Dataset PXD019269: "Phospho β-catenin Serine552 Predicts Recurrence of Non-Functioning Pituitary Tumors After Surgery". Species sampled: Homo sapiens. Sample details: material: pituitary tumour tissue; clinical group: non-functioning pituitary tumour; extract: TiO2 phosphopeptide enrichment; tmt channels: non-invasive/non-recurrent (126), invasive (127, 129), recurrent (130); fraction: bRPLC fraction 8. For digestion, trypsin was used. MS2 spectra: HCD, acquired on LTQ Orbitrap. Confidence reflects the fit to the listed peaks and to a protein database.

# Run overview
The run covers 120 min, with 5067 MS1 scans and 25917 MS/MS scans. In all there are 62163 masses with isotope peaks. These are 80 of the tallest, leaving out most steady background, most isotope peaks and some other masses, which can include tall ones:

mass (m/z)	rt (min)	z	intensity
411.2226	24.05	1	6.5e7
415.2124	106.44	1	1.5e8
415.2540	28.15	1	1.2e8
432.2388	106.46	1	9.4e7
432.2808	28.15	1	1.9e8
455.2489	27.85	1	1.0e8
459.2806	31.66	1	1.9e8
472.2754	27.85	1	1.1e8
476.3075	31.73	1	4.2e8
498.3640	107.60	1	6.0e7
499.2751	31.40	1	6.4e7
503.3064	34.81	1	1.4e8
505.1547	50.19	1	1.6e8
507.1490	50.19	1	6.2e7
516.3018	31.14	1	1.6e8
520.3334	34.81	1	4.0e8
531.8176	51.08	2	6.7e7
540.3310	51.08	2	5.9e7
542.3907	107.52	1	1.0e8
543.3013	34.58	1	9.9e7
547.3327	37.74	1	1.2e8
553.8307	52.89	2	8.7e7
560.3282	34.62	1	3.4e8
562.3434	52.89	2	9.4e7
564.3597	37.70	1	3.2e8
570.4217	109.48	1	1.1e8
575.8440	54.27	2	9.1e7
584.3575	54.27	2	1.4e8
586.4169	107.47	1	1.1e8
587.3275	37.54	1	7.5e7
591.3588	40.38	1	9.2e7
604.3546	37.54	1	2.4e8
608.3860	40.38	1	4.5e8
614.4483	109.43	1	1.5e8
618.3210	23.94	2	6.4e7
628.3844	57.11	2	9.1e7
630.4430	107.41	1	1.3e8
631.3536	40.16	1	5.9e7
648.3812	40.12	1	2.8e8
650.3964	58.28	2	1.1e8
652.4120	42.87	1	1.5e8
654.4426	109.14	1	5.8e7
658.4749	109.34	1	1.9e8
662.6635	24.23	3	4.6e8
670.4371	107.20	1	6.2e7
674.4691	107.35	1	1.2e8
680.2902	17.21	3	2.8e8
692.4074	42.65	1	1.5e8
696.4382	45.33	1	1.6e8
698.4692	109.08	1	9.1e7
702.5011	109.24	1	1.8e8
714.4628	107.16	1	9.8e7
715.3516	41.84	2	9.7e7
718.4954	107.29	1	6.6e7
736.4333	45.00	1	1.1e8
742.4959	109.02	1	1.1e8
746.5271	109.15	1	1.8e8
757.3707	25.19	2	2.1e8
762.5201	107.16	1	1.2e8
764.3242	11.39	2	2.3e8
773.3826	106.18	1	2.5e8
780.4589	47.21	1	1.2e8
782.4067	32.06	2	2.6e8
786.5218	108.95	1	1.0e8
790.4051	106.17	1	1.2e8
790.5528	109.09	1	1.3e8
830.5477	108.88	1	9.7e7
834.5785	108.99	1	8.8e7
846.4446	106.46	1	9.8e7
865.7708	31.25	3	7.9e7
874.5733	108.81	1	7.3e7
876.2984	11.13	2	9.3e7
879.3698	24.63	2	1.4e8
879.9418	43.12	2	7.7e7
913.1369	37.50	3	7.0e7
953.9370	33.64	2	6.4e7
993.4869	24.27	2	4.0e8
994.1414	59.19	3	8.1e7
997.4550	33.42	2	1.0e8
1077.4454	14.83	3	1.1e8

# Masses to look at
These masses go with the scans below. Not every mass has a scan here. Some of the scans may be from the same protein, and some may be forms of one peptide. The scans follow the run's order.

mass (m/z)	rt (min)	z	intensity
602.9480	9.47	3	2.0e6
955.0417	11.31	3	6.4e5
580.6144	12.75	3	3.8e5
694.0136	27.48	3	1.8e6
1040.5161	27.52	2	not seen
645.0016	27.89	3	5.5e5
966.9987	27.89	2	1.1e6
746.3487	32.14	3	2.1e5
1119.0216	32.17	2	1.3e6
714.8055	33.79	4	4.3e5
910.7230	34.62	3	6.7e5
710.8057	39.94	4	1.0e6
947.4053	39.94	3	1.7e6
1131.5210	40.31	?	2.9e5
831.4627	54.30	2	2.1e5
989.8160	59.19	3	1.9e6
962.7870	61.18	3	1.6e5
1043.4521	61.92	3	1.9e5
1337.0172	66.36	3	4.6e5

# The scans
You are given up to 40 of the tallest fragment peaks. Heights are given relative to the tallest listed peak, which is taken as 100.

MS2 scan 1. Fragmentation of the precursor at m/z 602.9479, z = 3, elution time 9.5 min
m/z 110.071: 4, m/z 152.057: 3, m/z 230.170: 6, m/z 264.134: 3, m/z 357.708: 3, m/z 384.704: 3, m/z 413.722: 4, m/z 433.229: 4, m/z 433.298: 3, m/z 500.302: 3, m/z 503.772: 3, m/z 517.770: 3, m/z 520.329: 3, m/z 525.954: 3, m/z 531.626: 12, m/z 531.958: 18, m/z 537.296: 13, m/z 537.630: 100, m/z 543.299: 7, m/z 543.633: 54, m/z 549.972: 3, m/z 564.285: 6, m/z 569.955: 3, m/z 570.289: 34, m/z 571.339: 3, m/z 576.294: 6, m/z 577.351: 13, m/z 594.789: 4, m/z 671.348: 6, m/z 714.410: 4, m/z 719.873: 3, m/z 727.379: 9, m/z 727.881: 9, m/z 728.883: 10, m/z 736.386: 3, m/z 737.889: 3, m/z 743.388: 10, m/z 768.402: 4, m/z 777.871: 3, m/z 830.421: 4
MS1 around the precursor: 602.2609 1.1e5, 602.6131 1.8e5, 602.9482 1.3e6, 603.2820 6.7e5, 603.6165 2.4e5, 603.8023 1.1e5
Labelled peaks: 433.298 = y2, 520.329 = y3, 577.351 = y4, 714.410 = y5, 357.708 = y5 2+, 570.289 = precursor-H3PO4 3+, 110.071 = Imm-H, 230.170 = whole tag
Top candidate: (tmt)-S(ph)ASRS(ph)GSAHGSGK(tmt)
Confidence: 20%
Next best: (tmt)-S(ph)AS(ph)RSGSAHGSGK(tmt) (15%); (tmt)-S(ph)ASRSGS(ph)AHGSGK(tmt) (15%); (tmt)-SASRS(ph)GS(ph)AHGSGK(tmt) (10%)
From: Transformer-2 protein homolog beta (TRA2B, P62995), if the peptide is right

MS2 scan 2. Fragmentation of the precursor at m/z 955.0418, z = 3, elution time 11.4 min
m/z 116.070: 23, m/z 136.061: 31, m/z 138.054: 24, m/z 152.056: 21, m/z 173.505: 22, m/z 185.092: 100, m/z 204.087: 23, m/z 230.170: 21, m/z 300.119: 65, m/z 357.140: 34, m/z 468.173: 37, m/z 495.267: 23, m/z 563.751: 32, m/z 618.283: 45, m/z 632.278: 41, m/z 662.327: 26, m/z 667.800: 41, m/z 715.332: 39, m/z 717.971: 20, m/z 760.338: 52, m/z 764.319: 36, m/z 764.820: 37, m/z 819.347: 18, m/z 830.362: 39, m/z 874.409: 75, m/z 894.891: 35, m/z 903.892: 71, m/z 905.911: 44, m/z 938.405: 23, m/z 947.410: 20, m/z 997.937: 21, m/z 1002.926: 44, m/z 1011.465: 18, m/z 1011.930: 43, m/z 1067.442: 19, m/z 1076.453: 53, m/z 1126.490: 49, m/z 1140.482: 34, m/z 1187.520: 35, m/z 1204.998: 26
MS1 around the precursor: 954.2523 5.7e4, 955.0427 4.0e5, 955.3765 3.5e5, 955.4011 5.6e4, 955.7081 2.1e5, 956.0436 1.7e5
Labelled peaks: 116.070 = y1, 662.327 = b6, 874.409 = b8, 1011.465 = b9, 1126.490 = b10, 563.751 = b10 2+, 632.278 = b11 2+, 667.800 = b12 2+, 760.338 = b14 2+, 903.892 = b17 2+, 947.410 = b18 2+, 1011.930 = b19 2+, 1076.453 = b20 2+, 1140.482 = b21 2+, 1204.998 = b22 2+, 185.092 = y2-H3PO4, 300.119 = y3-H3PO4, 357.140 = y4-H3PO4, 830.362 = b16-H2O 2+, 894.891 = b17-H2O 2+, 938.405 = b18-H2O 2+, 1002.926 = b19-H2O 2+, 1067.442 = b20-H2O 2+, 230.170 = whole tag
Top candidate: (tmt)-GSSGSGPDHDHAGQGTESEEQEGDS(ph)P
Confidence: 99%
From: 3',5'-cyclic-AMP phosphodiesterase 7B (PDE7B, Q9NP56)

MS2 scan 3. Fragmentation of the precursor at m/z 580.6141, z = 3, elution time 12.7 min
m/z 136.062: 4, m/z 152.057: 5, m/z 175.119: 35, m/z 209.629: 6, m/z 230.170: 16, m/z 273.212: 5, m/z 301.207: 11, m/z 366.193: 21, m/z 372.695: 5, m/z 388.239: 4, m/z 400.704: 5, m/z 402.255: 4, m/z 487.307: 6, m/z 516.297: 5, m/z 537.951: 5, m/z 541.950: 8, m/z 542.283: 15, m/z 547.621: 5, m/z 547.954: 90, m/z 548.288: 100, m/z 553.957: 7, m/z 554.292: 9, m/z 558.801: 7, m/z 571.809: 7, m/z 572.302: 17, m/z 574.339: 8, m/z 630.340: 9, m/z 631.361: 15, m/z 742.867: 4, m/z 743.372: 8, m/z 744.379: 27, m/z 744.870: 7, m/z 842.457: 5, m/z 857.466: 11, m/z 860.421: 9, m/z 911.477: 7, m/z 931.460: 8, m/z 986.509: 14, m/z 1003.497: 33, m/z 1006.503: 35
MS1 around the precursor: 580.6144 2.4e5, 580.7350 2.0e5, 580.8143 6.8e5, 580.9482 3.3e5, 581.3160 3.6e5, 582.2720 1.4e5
Labelled peaks: 175.119 = y1, 209.629 = y3 2+, 366.193 = y6 2+, 301.207 = b1, 388.239 = b2, 487.307 = b3, 574.339 = b4, 631.361 = b5, 842.457 = b7, 400.704 = y7-H3PO4 2+, 911.477 = b8-H3PO4, 273.212 = a1, 547.954 = precursor-H3PO4 3+, 230.170 = whole tag, 548.288 = precursor-H3PO4 3+ 13C
Top candidate: (tmt)-ASVSGPNS(ph)PSESRR
Confidence: 95%
From: Probable E3 ubiquitin-protein ligase MID2 (MID2, Q9UJV3)

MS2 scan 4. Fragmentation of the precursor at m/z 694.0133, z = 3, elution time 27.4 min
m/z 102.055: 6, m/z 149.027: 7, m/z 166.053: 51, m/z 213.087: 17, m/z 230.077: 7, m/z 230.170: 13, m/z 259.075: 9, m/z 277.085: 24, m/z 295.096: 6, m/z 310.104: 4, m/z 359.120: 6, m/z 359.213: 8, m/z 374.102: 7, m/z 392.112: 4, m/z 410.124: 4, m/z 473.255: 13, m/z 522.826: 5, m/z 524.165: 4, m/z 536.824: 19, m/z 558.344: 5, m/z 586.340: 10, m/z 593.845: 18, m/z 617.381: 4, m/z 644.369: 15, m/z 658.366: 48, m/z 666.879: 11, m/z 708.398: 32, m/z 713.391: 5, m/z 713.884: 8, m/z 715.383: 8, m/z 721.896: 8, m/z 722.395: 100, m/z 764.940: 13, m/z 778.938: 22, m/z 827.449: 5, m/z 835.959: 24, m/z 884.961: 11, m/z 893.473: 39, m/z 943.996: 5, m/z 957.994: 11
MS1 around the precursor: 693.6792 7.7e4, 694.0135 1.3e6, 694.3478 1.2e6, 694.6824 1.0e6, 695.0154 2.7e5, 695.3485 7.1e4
Labelled peaks: 166.053 = y1, 295.096 = y2, 410.124 = y3, 524.165 = y4, 359.213 = b1, 473.255 = b2, 586.340 = b3, 715.383 = b4, 536.824 = b5 2+, 593.845 = b6 2+, 658.366 = b7 2+, 722.395 = b8 2+, 778.938 = b9 2+, 835.959 = b10 2+, 893.473 = b11 2+, 957.994 = b12 2+, 277.085 = y2-H2O, 392.112 = y3-H2O, 713.391 = b8-H2O 2+, 713.884 = b8-NH3 2+, 827.449 = b10-NH3 2+, 884.961 = b11-NH3 2+, 558.344 = a3, 230.077 = internal ND, 359.120 = internal NDE, 102.055 = Imm-E, 230.170 = whole tag
Top candidate: (tmt)-ENIEK(tmt)NEQINDEM(ox)
Confidence: 99%
From: Secretogranin-2 (SCG2, P13521)

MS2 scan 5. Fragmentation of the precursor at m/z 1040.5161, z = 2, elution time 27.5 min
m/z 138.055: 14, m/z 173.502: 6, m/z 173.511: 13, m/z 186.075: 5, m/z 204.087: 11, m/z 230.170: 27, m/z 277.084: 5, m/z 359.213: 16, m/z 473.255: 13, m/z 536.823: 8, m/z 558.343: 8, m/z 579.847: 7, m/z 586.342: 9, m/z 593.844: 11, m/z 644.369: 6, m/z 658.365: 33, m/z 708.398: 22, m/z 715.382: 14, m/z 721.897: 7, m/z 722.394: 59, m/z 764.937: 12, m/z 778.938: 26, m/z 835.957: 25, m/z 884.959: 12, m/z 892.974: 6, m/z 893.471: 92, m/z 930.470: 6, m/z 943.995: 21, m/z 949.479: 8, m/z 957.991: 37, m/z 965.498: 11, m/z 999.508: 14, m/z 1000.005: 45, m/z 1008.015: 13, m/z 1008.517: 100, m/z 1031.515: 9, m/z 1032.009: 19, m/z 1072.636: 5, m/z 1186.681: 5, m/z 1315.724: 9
Same neutral mass as scan 4, in a different charge state and at about the same time. Recurring here: that scan's b4, b6 2+, b7 2+, b8 2+, b9 2+, b10 2+, b11 2+ and b12 2+.
Labelled peaks: 359.213 = b1, 473.255 = b2, 586.342 = b3, 715.382 = b4, 1072.636 = b5, 1186.681 = b6, 593.844 = b6 2+, 1315.724 = b7, 658.365 = b7 2+, 722.394 = b8 2+, 778.938 = b9 2+, 835.957 = b10 2+, 893.471 = b11 2+, 957.991 = b12 2+, 277.084 = y2-H2O, 884.959 = b11-NH3 2+, 949.479 = b12-NH3 2+, 558.343 = a3, 1008.517 = precursor-CH4SO 2+, 1031.515 = precursor-H2O 2+, 1032.009 = precursor-NH3 2+, 230.170 = whole tag
Top candidate: (tmt)-ENIEK(tmt)NEQINDEM(ox)
Confidence: 99%
From: Secretogranin-2 (SCG2, P13521)

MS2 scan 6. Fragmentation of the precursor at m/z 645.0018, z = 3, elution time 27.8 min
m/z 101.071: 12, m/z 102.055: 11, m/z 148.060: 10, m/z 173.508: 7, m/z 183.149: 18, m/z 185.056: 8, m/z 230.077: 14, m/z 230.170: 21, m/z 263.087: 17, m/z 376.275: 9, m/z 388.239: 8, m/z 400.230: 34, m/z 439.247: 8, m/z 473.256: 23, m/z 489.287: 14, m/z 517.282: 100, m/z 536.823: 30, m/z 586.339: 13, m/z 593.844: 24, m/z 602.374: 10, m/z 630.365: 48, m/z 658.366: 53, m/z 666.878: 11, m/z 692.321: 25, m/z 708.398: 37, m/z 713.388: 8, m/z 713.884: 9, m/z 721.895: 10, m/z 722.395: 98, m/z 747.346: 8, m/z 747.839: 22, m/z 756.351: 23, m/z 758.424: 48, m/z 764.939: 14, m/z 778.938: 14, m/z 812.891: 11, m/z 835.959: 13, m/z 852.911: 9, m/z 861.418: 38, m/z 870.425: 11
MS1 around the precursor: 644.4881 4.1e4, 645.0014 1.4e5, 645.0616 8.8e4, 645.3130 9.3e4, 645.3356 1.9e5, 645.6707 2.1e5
Compared with scan 5, the neutral mass is about 147.03 Da lighter. The peaks in common include scan 5's b2, b3, b6 2+, b7 2+, b8 2+, b9 2+ and b10 2+.
Labelled peaks: 148.060 = y1, 263.087 = y2, 473.256 = b2, 586.339 = b3, 536.823 = b5 2+, 593.844 = b6 2+, 658.366 = b7 2+, 722.395 = b8 2+, 778.938 = b9 2+, 835.959 = b10 2+, 713.388 = b8-H2O 2+, 713.884 = b8-NH3 2+, 101.071 = Imm-Q, 102.055 = Imm-E, 230.170 = whole tag
Top candidate: (tmt)-ENIEK(tmt)NEQINDE
Confidence: 99%
From: Secretogranin-2 (SCG2, P13521)

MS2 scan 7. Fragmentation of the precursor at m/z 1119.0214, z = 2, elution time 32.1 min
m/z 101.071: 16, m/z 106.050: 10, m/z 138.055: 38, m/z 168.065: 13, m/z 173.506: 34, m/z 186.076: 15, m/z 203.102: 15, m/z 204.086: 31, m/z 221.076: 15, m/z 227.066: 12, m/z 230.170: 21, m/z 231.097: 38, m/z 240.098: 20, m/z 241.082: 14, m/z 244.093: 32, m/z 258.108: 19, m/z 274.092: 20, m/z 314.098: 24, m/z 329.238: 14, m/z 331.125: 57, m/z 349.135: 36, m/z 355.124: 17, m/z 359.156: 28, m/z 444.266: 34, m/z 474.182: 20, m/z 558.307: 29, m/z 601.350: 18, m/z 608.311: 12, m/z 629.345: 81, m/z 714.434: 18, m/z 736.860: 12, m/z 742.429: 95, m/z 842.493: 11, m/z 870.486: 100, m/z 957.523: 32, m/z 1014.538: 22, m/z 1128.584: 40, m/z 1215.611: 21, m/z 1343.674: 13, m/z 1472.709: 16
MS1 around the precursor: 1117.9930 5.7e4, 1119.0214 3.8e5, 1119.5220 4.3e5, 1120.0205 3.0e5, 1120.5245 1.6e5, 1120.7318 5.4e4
Labelled peaks: 106.050 = y1, 221.076 = y2, 349.135 = y3, 329.238 = b1, 444.266 = b2, 558.307 = b3, 629.345 = b4, 742.429 = b5, 870.486 = b6, 957.523 = b7, 1014.538 = b8, 1128.584 = b9, 1215.611 = b10, 1343.674 = b11, 1472.709 = b12, 331.125 = y3-H2O, 601.350 = a4, 714.434 = a5, 842.493 = a6, 203.102 = internal TE-CO, 231.097 = internal TE, 240.098 = internal QE-H2O, 244.093 = internal QD, 258.108 = internal QE, 359.156 = internal TEQ, 474.182 = internal TEQD, 101.071 = Imm-Q, 230.170 = whole tag
Top candidate: (tmt)-VDNALQSGNSQESVTEQDS
Confidence: 99%
From: Immunoglobulin kappa constant (IGKC, P01834) (or a close relative)

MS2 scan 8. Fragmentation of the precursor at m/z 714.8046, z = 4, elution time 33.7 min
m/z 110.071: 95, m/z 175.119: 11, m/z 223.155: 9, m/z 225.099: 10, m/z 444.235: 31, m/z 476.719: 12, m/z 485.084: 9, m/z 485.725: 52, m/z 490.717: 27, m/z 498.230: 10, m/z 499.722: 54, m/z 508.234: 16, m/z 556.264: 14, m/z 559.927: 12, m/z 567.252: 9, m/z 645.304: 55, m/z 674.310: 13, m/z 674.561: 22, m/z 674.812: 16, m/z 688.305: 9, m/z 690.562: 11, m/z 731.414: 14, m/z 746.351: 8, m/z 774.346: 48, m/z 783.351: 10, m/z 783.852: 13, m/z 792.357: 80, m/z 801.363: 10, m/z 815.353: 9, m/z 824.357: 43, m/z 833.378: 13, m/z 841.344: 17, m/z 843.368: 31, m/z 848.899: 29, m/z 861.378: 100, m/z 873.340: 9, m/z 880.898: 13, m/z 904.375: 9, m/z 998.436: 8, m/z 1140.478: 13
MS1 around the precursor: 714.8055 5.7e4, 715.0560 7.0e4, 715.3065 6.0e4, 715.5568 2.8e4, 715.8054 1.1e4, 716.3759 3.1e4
Labelled peaks: 175.119 = y1, 508.234 = y3, 873.340 = y13 2+, 645.304 = b4, 774.346 = b5, 861.378 = b6, 998.436 = b7, 499.722 = b7 2+, 556.264 = b8 2+, 444.235 = y3-CH4SO, 688.305 = y5-CH4SO, 824.357 = y13-H3PO4 2+, 841.344 = y13-CH4SO 2+, 880.898 = y14-H3PO4 2+, 843.368 = b6-H2O, 490.717 = b7-H2O 2+, 746.351 = a5, 833.378 = a6, 225.099 = internal SH, 498.230 = internal PERD, 110.071 = Imm-H
Top candidate: (tmt)-ENGDESHLPERDSLS(ph)EEDWM(ox)R
Confidence: 60%
Next best: (tmt)-ENGDESHLPERDS(ph)LSEEDWM(ox)R (30%)
From: Secretogranin-2 (SCG2, P13521)

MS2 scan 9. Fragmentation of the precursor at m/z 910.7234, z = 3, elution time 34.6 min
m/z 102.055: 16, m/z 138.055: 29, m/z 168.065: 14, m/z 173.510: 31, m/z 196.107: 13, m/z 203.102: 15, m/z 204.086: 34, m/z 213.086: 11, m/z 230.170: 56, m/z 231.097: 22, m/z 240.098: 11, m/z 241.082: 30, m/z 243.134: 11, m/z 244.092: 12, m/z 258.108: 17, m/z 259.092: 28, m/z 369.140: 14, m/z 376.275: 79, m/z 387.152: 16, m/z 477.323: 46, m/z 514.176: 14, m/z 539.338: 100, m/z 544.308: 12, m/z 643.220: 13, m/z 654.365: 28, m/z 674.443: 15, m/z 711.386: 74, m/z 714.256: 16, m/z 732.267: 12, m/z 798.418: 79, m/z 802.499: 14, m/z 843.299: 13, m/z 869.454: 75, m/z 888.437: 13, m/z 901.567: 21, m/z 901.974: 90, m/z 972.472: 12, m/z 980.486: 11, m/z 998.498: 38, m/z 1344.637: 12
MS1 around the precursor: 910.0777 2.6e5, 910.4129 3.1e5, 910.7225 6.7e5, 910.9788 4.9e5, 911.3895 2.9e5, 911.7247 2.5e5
Labelled peaks: 376.275 = y1, 539.338 = y2, 654.365 = y3, 711.386 = y4, 798.418 = y5, 869.454 = y6, 998.498 = y7, 231.097 = b2, 732.267 = b7, 980.486 = y7-H2O, 213.086 = b2-H2O, 514.176 = b5-H2O, 643.220 = b6-H2O, 714.256 = b7-H2O, 843.299 = b8-H2O, 203.102 = a2, 240.098 = internal EQ-H2O, 241.082 = internal EE-H2O, 243.134 = internal LE, 244.092 = internal EN, 258.108 = internal EQ, 259.092 = internal EE, 369.140 = internal EEQ-H2O, 387.152 = internal EEQ, 102.055 = Imm-E, 230.170 = whole tag
Top candidate: TEGDEEAEEEQEENLEASGDYK(tmt)
Confidence: 90%
From: X-ray repair cross-complementing protein 6 (XRCC6, P12956)

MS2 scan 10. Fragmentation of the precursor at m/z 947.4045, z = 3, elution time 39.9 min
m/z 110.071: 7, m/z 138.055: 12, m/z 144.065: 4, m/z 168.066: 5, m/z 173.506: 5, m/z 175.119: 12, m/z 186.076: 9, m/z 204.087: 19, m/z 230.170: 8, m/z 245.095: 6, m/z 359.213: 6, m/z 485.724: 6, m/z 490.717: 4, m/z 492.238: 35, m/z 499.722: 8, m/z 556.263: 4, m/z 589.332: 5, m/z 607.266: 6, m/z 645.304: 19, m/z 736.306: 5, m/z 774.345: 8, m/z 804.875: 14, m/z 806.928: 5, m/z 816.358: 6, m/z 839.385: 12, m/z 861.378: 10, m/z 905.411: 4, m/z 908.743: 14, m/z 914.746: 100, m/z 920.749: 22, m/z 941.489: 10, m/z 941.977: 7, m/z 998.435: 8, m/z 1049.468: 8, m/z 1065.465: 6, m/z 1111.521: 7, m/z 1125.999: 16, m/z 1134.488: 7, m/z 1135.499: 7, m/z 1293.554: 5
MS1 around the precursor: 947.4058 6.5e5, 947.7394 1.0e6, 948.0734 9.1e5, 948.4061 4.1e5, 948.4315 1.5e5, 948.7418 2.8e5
Labelled peaks: 175.119 = y1, 492.238 = y3, 607.266 = y4, 736.306 = y5, 1065.465 = y8, 359.213 = b1, 645.304 = b4, 774.345 = b5, 861.378 = b6, 998.435 = b7, 499.722 = b7 2+, 1111.521 = b8, 556.263 = b8 2+, 804.875 = b12 2+, 1134.488 = y9-H3PO4, 816.358 = y13-H3PO4 2+, 1049.468 = y17-H3PO4 2+, 1135.499 = y19-H3PO4 2+, 490.717 = b7-H2O 2+, 839.385 = b13-H3PO4 2+, 1125.999 = b18-H3PO4 2+, 914.746 = precursor-H3PO4 3+, 110.071 = Imm-H, 230.170 = whole tag
Top candidate: (tmt)-ENGDESHLPERDS(ph)LSEEDWMR
Confidence: 98%
From: Secretogranin-2 (SCG2, P13521)

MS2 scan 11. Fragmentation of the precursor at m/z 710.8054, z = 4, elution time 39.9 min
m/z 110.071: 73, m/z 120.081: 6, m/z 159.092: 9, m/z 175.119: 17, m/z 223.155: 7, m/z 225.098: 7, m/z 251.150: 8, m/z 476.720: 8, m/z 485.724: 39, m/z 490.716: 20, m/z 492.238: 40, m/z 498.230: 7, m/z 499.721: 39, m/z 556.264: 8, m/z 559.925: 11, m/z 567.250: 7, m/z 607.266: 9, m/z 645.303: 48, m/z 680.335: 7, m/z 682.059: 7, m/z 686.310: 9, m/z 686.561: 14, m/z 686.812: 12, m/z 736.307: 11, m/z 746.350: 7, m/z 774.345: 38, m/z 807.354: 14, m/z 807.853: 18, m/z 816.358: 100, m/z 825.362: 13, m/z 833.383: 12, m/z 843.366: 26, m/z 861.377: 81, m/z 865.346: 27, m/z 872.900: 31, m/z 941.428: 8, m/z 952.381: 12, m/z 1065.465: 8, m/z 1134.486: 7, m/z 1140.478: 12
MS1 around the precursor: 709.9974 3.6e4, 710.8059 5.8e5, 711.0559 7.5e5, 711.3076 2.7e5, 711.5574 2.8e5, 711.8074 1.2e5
The same neutral mass as scan 10, in a different charge state and at about the same time. Recurring here: that scan's b6, b7 2+, b8 2+, y1, y3, y4, y5 and y8.
Labelled peaks: 175.119 = y1, 492.238 = y3, 607.266 = y4, 736.307 = y5, 865.346 = y6, 952.381 = y7, 1065.465 = y8, 645.303 = b4, 774.345 = b5, 861.377 = b6, 499.721 = b7 2+, 556.264 = b8 2+, 1134.486 = y9-H3PO4, 816.358 = y13-H3PO4 2+, 872.900 = y14-H3PO4 2+, 941.428 = y15-H3PO4 2+, 843.366 = b6-H2O, 490.716 = b7-H2O 2+, 746.350 = a5, 833.383 = a6, 686.310 = precursor-H3PO4 4+, 223.155 = internal HL-CO, 225.098 = internal SH, 251.150 = internal HL, 498.230 = internal PERD, 110.071 = Imm-H, 159.092 = Imm-W, 686.561 = precursor-H3PO4 4+ 13C, 686.812 = precursor-H3PO4 4+ 13C2
Top candidate: (tmt)-ENGDESHLPERDS(ph)LSEEDWMR
Confidence: 98%
From: Secretogranin-2 (SCG2, P13521)

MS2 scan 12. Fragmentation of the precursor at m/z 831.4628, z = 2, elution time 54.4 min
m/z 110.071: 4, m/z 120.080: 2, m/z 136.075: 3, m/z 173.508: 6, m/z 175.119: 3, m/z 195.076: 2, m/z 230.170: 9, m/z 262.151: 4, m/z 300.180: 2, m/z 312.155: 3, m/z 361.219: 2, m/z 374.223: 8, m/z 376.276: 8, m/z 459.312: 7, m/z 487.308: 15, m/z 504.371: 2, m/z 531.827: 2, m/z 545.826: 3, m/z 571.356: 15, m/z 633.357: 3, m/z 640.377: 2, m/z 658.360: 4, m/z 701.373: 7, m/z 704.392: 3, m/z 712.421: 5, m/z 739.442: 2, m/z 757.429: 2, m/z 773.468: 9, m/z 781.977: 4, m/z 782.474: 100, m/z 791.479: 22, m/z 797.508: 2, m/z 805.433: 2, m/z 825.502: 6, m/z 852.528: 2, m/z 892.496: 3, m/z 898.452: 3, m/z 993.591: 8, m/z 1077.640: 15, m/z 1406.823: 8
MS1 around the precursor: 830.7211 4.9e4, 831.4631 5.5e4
Labelled peaks: 175.119 = y1, 262.151 = y2, 361.219 = y3, 571.356 = y5, 374.223 = b2, 487.308 = b3, 712.421 = b5, 825.502 = b6, 640.377 = y6-H3PO4, 739.442 = y7-H3PO4, 852.528 = y8-H3PO4, 1077.640 = y10-H3PO4, 993.591 = b8-H3PO4, 459.312 = a3, 797.508 = a6, 782.474 = precursor-H3PO4 2+, 230.170 = whole tag
Top candidate: (tmt)-GSLPQLVS(ph)PIVSR
Confidence: 99%
From: Multiple PDZ domain protein (MPDZ, O75970)

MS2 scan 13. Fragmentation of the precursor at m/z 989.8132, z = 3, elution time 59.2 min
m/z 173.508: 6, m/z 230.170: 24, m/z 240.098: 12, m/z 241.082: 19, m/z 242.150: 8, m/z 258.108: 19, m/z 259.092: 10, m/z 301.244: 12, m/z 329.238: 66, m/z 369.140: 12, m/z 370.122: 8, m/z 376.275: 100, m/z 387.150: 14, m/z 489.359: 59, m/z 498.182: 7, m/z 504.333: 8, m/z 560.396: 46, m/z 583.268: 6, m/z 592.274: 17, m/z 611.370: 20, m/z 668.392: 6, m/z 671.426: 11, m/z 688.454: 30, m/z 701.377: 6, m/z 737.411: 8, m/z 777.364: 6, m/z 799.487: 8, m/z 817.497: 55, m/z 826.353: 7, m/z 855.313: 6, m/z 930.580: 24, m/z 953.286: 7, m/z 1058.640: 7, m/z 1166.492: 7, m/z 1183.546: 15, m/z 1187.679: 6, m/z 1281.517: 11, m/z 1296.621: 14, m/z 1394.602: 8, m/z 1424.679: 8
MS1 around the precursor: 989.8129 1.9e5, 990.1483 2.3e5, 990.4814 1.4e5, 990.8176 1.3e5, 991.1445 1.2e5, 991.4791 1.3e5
Labelled peaks: 376.275 = y1, 489.359 = y2, 560.396 = y3, 688.454 = y4, 817.497 = y5, 930.580 = y6, 1058.640 = y7, 1187.679 = y8, 329.238 = b1, 611.370 = b4, 668.392 = b5, 1166.492 = b9, 1281.517 = b10, 1394.602 = b11, 671.426 = y4-NH3, 799.487 = y5-H2O, 737.411 = b6-H3PO4, 1183.546 = b10-H3PO4, 1296.621 = b11-H3PO4, 1424.679 = b12-H3PO4, 301.244 = a1, 240.098 = internal QE-H2O, 241.082 = internal EE-H2O, 242.150 = internal LQ, 258.108 = internal QE, 259.092 = internal EE, 369.140 = internal QEE-H2O, 387.150 = internal QEE, 230.170 = whole tag
Top candidate: (tmt)-VPGQGS(ph)SEDDLQEEEQIEQAIK(tmt)
Confidence: 65%
Next best: (tmt)-VPGQGSS(ph)EDDLQEEEQIEQAIK(tmt) (30%)
From: Secretogranin-2 (SCG2, P13521)

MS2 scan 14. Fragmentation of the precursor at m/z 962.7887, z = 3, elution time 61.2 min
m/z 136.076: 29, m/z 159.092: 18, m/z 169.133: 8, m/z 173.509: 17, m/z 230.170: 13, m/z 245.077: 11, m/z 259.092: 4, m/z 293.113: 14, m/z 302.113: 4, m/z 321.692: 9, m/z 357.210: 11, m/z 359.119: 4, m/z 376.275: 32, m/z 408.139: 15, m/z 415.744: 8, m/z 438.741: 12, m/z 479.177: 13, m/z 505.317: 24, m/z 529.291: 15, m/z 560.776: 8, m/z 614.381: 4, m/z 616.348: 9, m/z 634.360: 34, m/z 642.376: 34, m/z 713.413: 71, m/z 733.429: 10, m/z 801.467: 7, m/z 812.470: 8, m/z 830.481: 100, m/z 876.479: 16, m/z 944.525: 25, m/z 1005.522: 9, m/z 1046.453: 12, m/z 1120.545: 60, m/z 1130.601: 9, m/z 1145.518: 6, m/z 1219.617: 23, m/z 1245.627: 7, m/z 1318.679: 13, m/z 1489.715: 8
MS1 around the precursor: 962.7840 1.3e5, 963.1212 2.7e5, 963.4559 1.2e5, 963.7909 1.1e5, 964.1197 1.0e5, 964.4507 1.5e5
Labelled peaks: 376.275 = y1, 505.317 = y2, 634.360 = y3, 733.429 = y4, 830.481 = y5, 415.744 = y5 2+, 944.525 = y6, 1130.601 = y7, 1245.627 = y8, 529.291 = b3, 642.376 = b4, 713.413 = b5, 616.348 = y3-H2O, 812.470 = y5-H2O, 614.381 = a4, 245.077 = internal ED, 259.092 = internal EE, 302.113 = internal DW, 359.119 = internal GGED, 136.076 = Imm-Y, 159.092 = Imm-W, 230.170 = whole tag
Top candidate: (tmt)-ANNIAY(ph)EDVVGGEDWNPVEEK(tmt)
Confidence: 99%
From: Secretogranin-2 (SCG2, P13521)

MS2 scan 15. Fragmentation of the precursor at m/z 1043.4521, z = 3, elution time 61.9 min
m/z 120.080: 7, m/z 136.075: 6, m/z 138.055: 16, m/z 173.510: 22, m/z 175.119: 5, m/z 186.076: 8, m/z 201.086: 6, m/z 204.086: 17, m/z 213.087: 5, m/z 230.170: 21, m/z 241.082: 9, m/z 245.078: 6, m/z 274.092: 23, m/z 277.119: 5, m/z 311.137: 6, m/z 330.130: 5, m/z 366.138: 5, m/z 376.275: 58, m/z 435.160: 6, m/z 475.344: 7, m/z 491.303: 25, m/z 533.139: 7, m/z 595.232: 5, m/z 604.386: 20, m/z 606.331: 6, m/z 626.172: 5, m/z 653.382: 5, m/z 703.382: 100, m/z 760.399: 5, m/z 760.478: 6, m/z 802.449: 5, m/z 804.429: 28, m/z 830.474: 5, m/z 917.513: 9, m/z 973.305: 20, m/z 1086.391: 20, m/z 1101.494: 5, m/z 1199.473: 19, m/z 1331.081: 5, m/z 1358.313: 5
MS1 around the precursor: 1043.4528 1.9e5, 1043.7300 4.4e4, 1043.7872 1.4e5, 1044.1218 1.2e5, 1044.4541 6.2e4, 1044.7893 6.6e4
Labelled peaks: 376.275 = y1, 491.303 = y2, 606.331 = y3, 703.382 = y4, 804.429 = y5, 917.513 = y6, 366.138 = b3, 533.139 = b4, 973.305 = b8, 1086.391 = b9, 1199.473 = b10, 435.160 = b4-H3PO4, 1101.494 = b10-H3PO4, 201.086 = a2, 213.087 = internal PD, 245.078 = internal ED, 277.119 = internal FE, 311.137 = internal YF, 330.130 = internal EAE, 120.080 = Imm-F, 136.075 = Imm-Y, 230.170 = whole tag
Top candidate: (ac)-GEHS(ph)PDNNIIYFEAEEDELTPDDK(tmt)
Confidence: 90%
From: Metal regulatory transcription factor 1 (MTF1, Q14872)

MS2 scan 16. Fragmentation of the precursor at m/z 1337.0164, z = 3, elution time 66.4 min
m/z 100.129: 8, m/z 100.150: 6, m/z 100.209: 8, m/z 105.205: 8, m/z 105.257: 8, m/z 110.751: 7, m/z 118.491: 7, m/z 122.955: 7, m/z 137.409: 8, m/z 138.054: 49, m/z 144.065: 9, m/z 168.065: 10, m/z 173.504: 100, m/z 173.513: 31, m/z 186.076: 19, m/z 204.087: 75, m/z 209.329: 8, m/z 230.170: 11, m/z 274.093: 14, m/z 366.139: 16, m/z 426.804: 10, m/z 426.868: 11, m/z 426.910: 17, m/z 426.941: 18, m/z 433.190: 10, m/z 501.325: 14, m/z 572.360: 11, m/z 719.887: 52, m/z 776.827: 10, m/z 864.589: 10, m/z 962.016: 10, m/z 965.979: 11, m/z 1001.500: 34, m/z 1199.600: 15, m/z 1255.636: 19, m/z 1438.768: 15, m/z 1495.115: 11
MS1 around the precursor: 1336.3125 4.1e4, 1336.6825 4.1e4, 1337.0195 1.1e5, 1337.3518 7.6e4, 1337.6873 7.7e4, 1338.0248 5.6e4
Labelled peaks: no assignments
Top candidate: no confident match

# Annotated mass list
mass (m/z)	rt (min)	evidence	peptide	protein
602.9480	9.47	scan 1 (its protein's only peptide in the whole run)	(tmt)-S(ph)ASRS(ph)GSAHGSGK(tmt) (only a guess)	TRA2B, if the peptide is right (rests on one peptide)
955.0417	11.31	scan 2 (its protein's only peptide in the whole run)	(tmt)-GSSGSGPDHDHAGQGTESEEQEGDS(ph)P	PDE7B (rests on one peptide)
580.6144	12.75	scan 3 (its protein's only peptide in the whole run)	(tmt)-ASVSGPNS(ph)PSESRR	MID2 (rests on one peptide)
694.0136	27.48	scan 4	(tmt)-ENIEK(tmt)NEQINDEM(ox)	SCG2
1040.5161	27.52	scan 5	(tmt)-ENIEK(tmt)NEQINDEM(ox)	SCG2
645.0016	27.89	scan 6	(tmt)-ENIEK(tmt)NEQINDE	SCG2
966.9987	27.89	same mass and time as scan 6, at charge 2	(tmt)-ENIEK(tmt)NEQINDE	SCG2
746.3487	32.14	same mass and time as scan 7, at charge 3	(tmt)-VDNALQSGNSQESVTEQDS	IGKC (or a close relative)
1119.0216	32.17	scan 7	(tmt)-VDNALQSGNSQESVTEQDS	IGKC (or a close relative)
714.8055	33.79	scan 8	(tmt)-ENGDESHLPERDSLS(ph)EEDWM(ox)R (site uncertain)	SCG2
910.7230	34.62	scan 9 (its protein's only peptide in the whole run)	TEGDEEAEEEQEENLEASGDYK(tmt)	XRCC6 (rests on one peptide)
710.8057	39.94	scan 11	(tmt)-ENGDESHLPERDS(ph)LSEEDWMR	SCG2
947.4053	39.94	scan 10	(tmt)-ENGDESHLPERDS(ph)LSEEDWMR	SCG2
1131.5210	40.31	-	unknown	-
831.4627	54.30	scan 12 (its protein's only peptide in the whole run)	(tmt)-GSLPQLVS(ph)PIVSR	MPDZ (rests on one peptide)
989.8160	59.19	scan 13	(tmt)-VPGQGS(ph)SEDDLQEEEQIEQAIK(tmt) (site uncertain)	SCG2
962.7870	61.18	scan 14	(tmt)-ANNIAY(ph)EDVVGGEDWNPVEEK(tmt)	SCG2
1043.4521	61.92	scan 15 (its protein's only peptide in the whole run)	(ac)-GEHS(ph)PDNNIIYFEAEEDELTPDDK(tmt)	MTF1 (rests on one peptide)
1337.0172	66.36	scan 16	unknown	-

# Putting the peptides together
- Scans 4, 5, 6, 8, 10, 11, 13 and 14: 5 peptides of Secretogranin-2 (SCG2, P13521). These scans cover residues 92-112, 236-256, 270-282 and 527-548 of its 617 residues.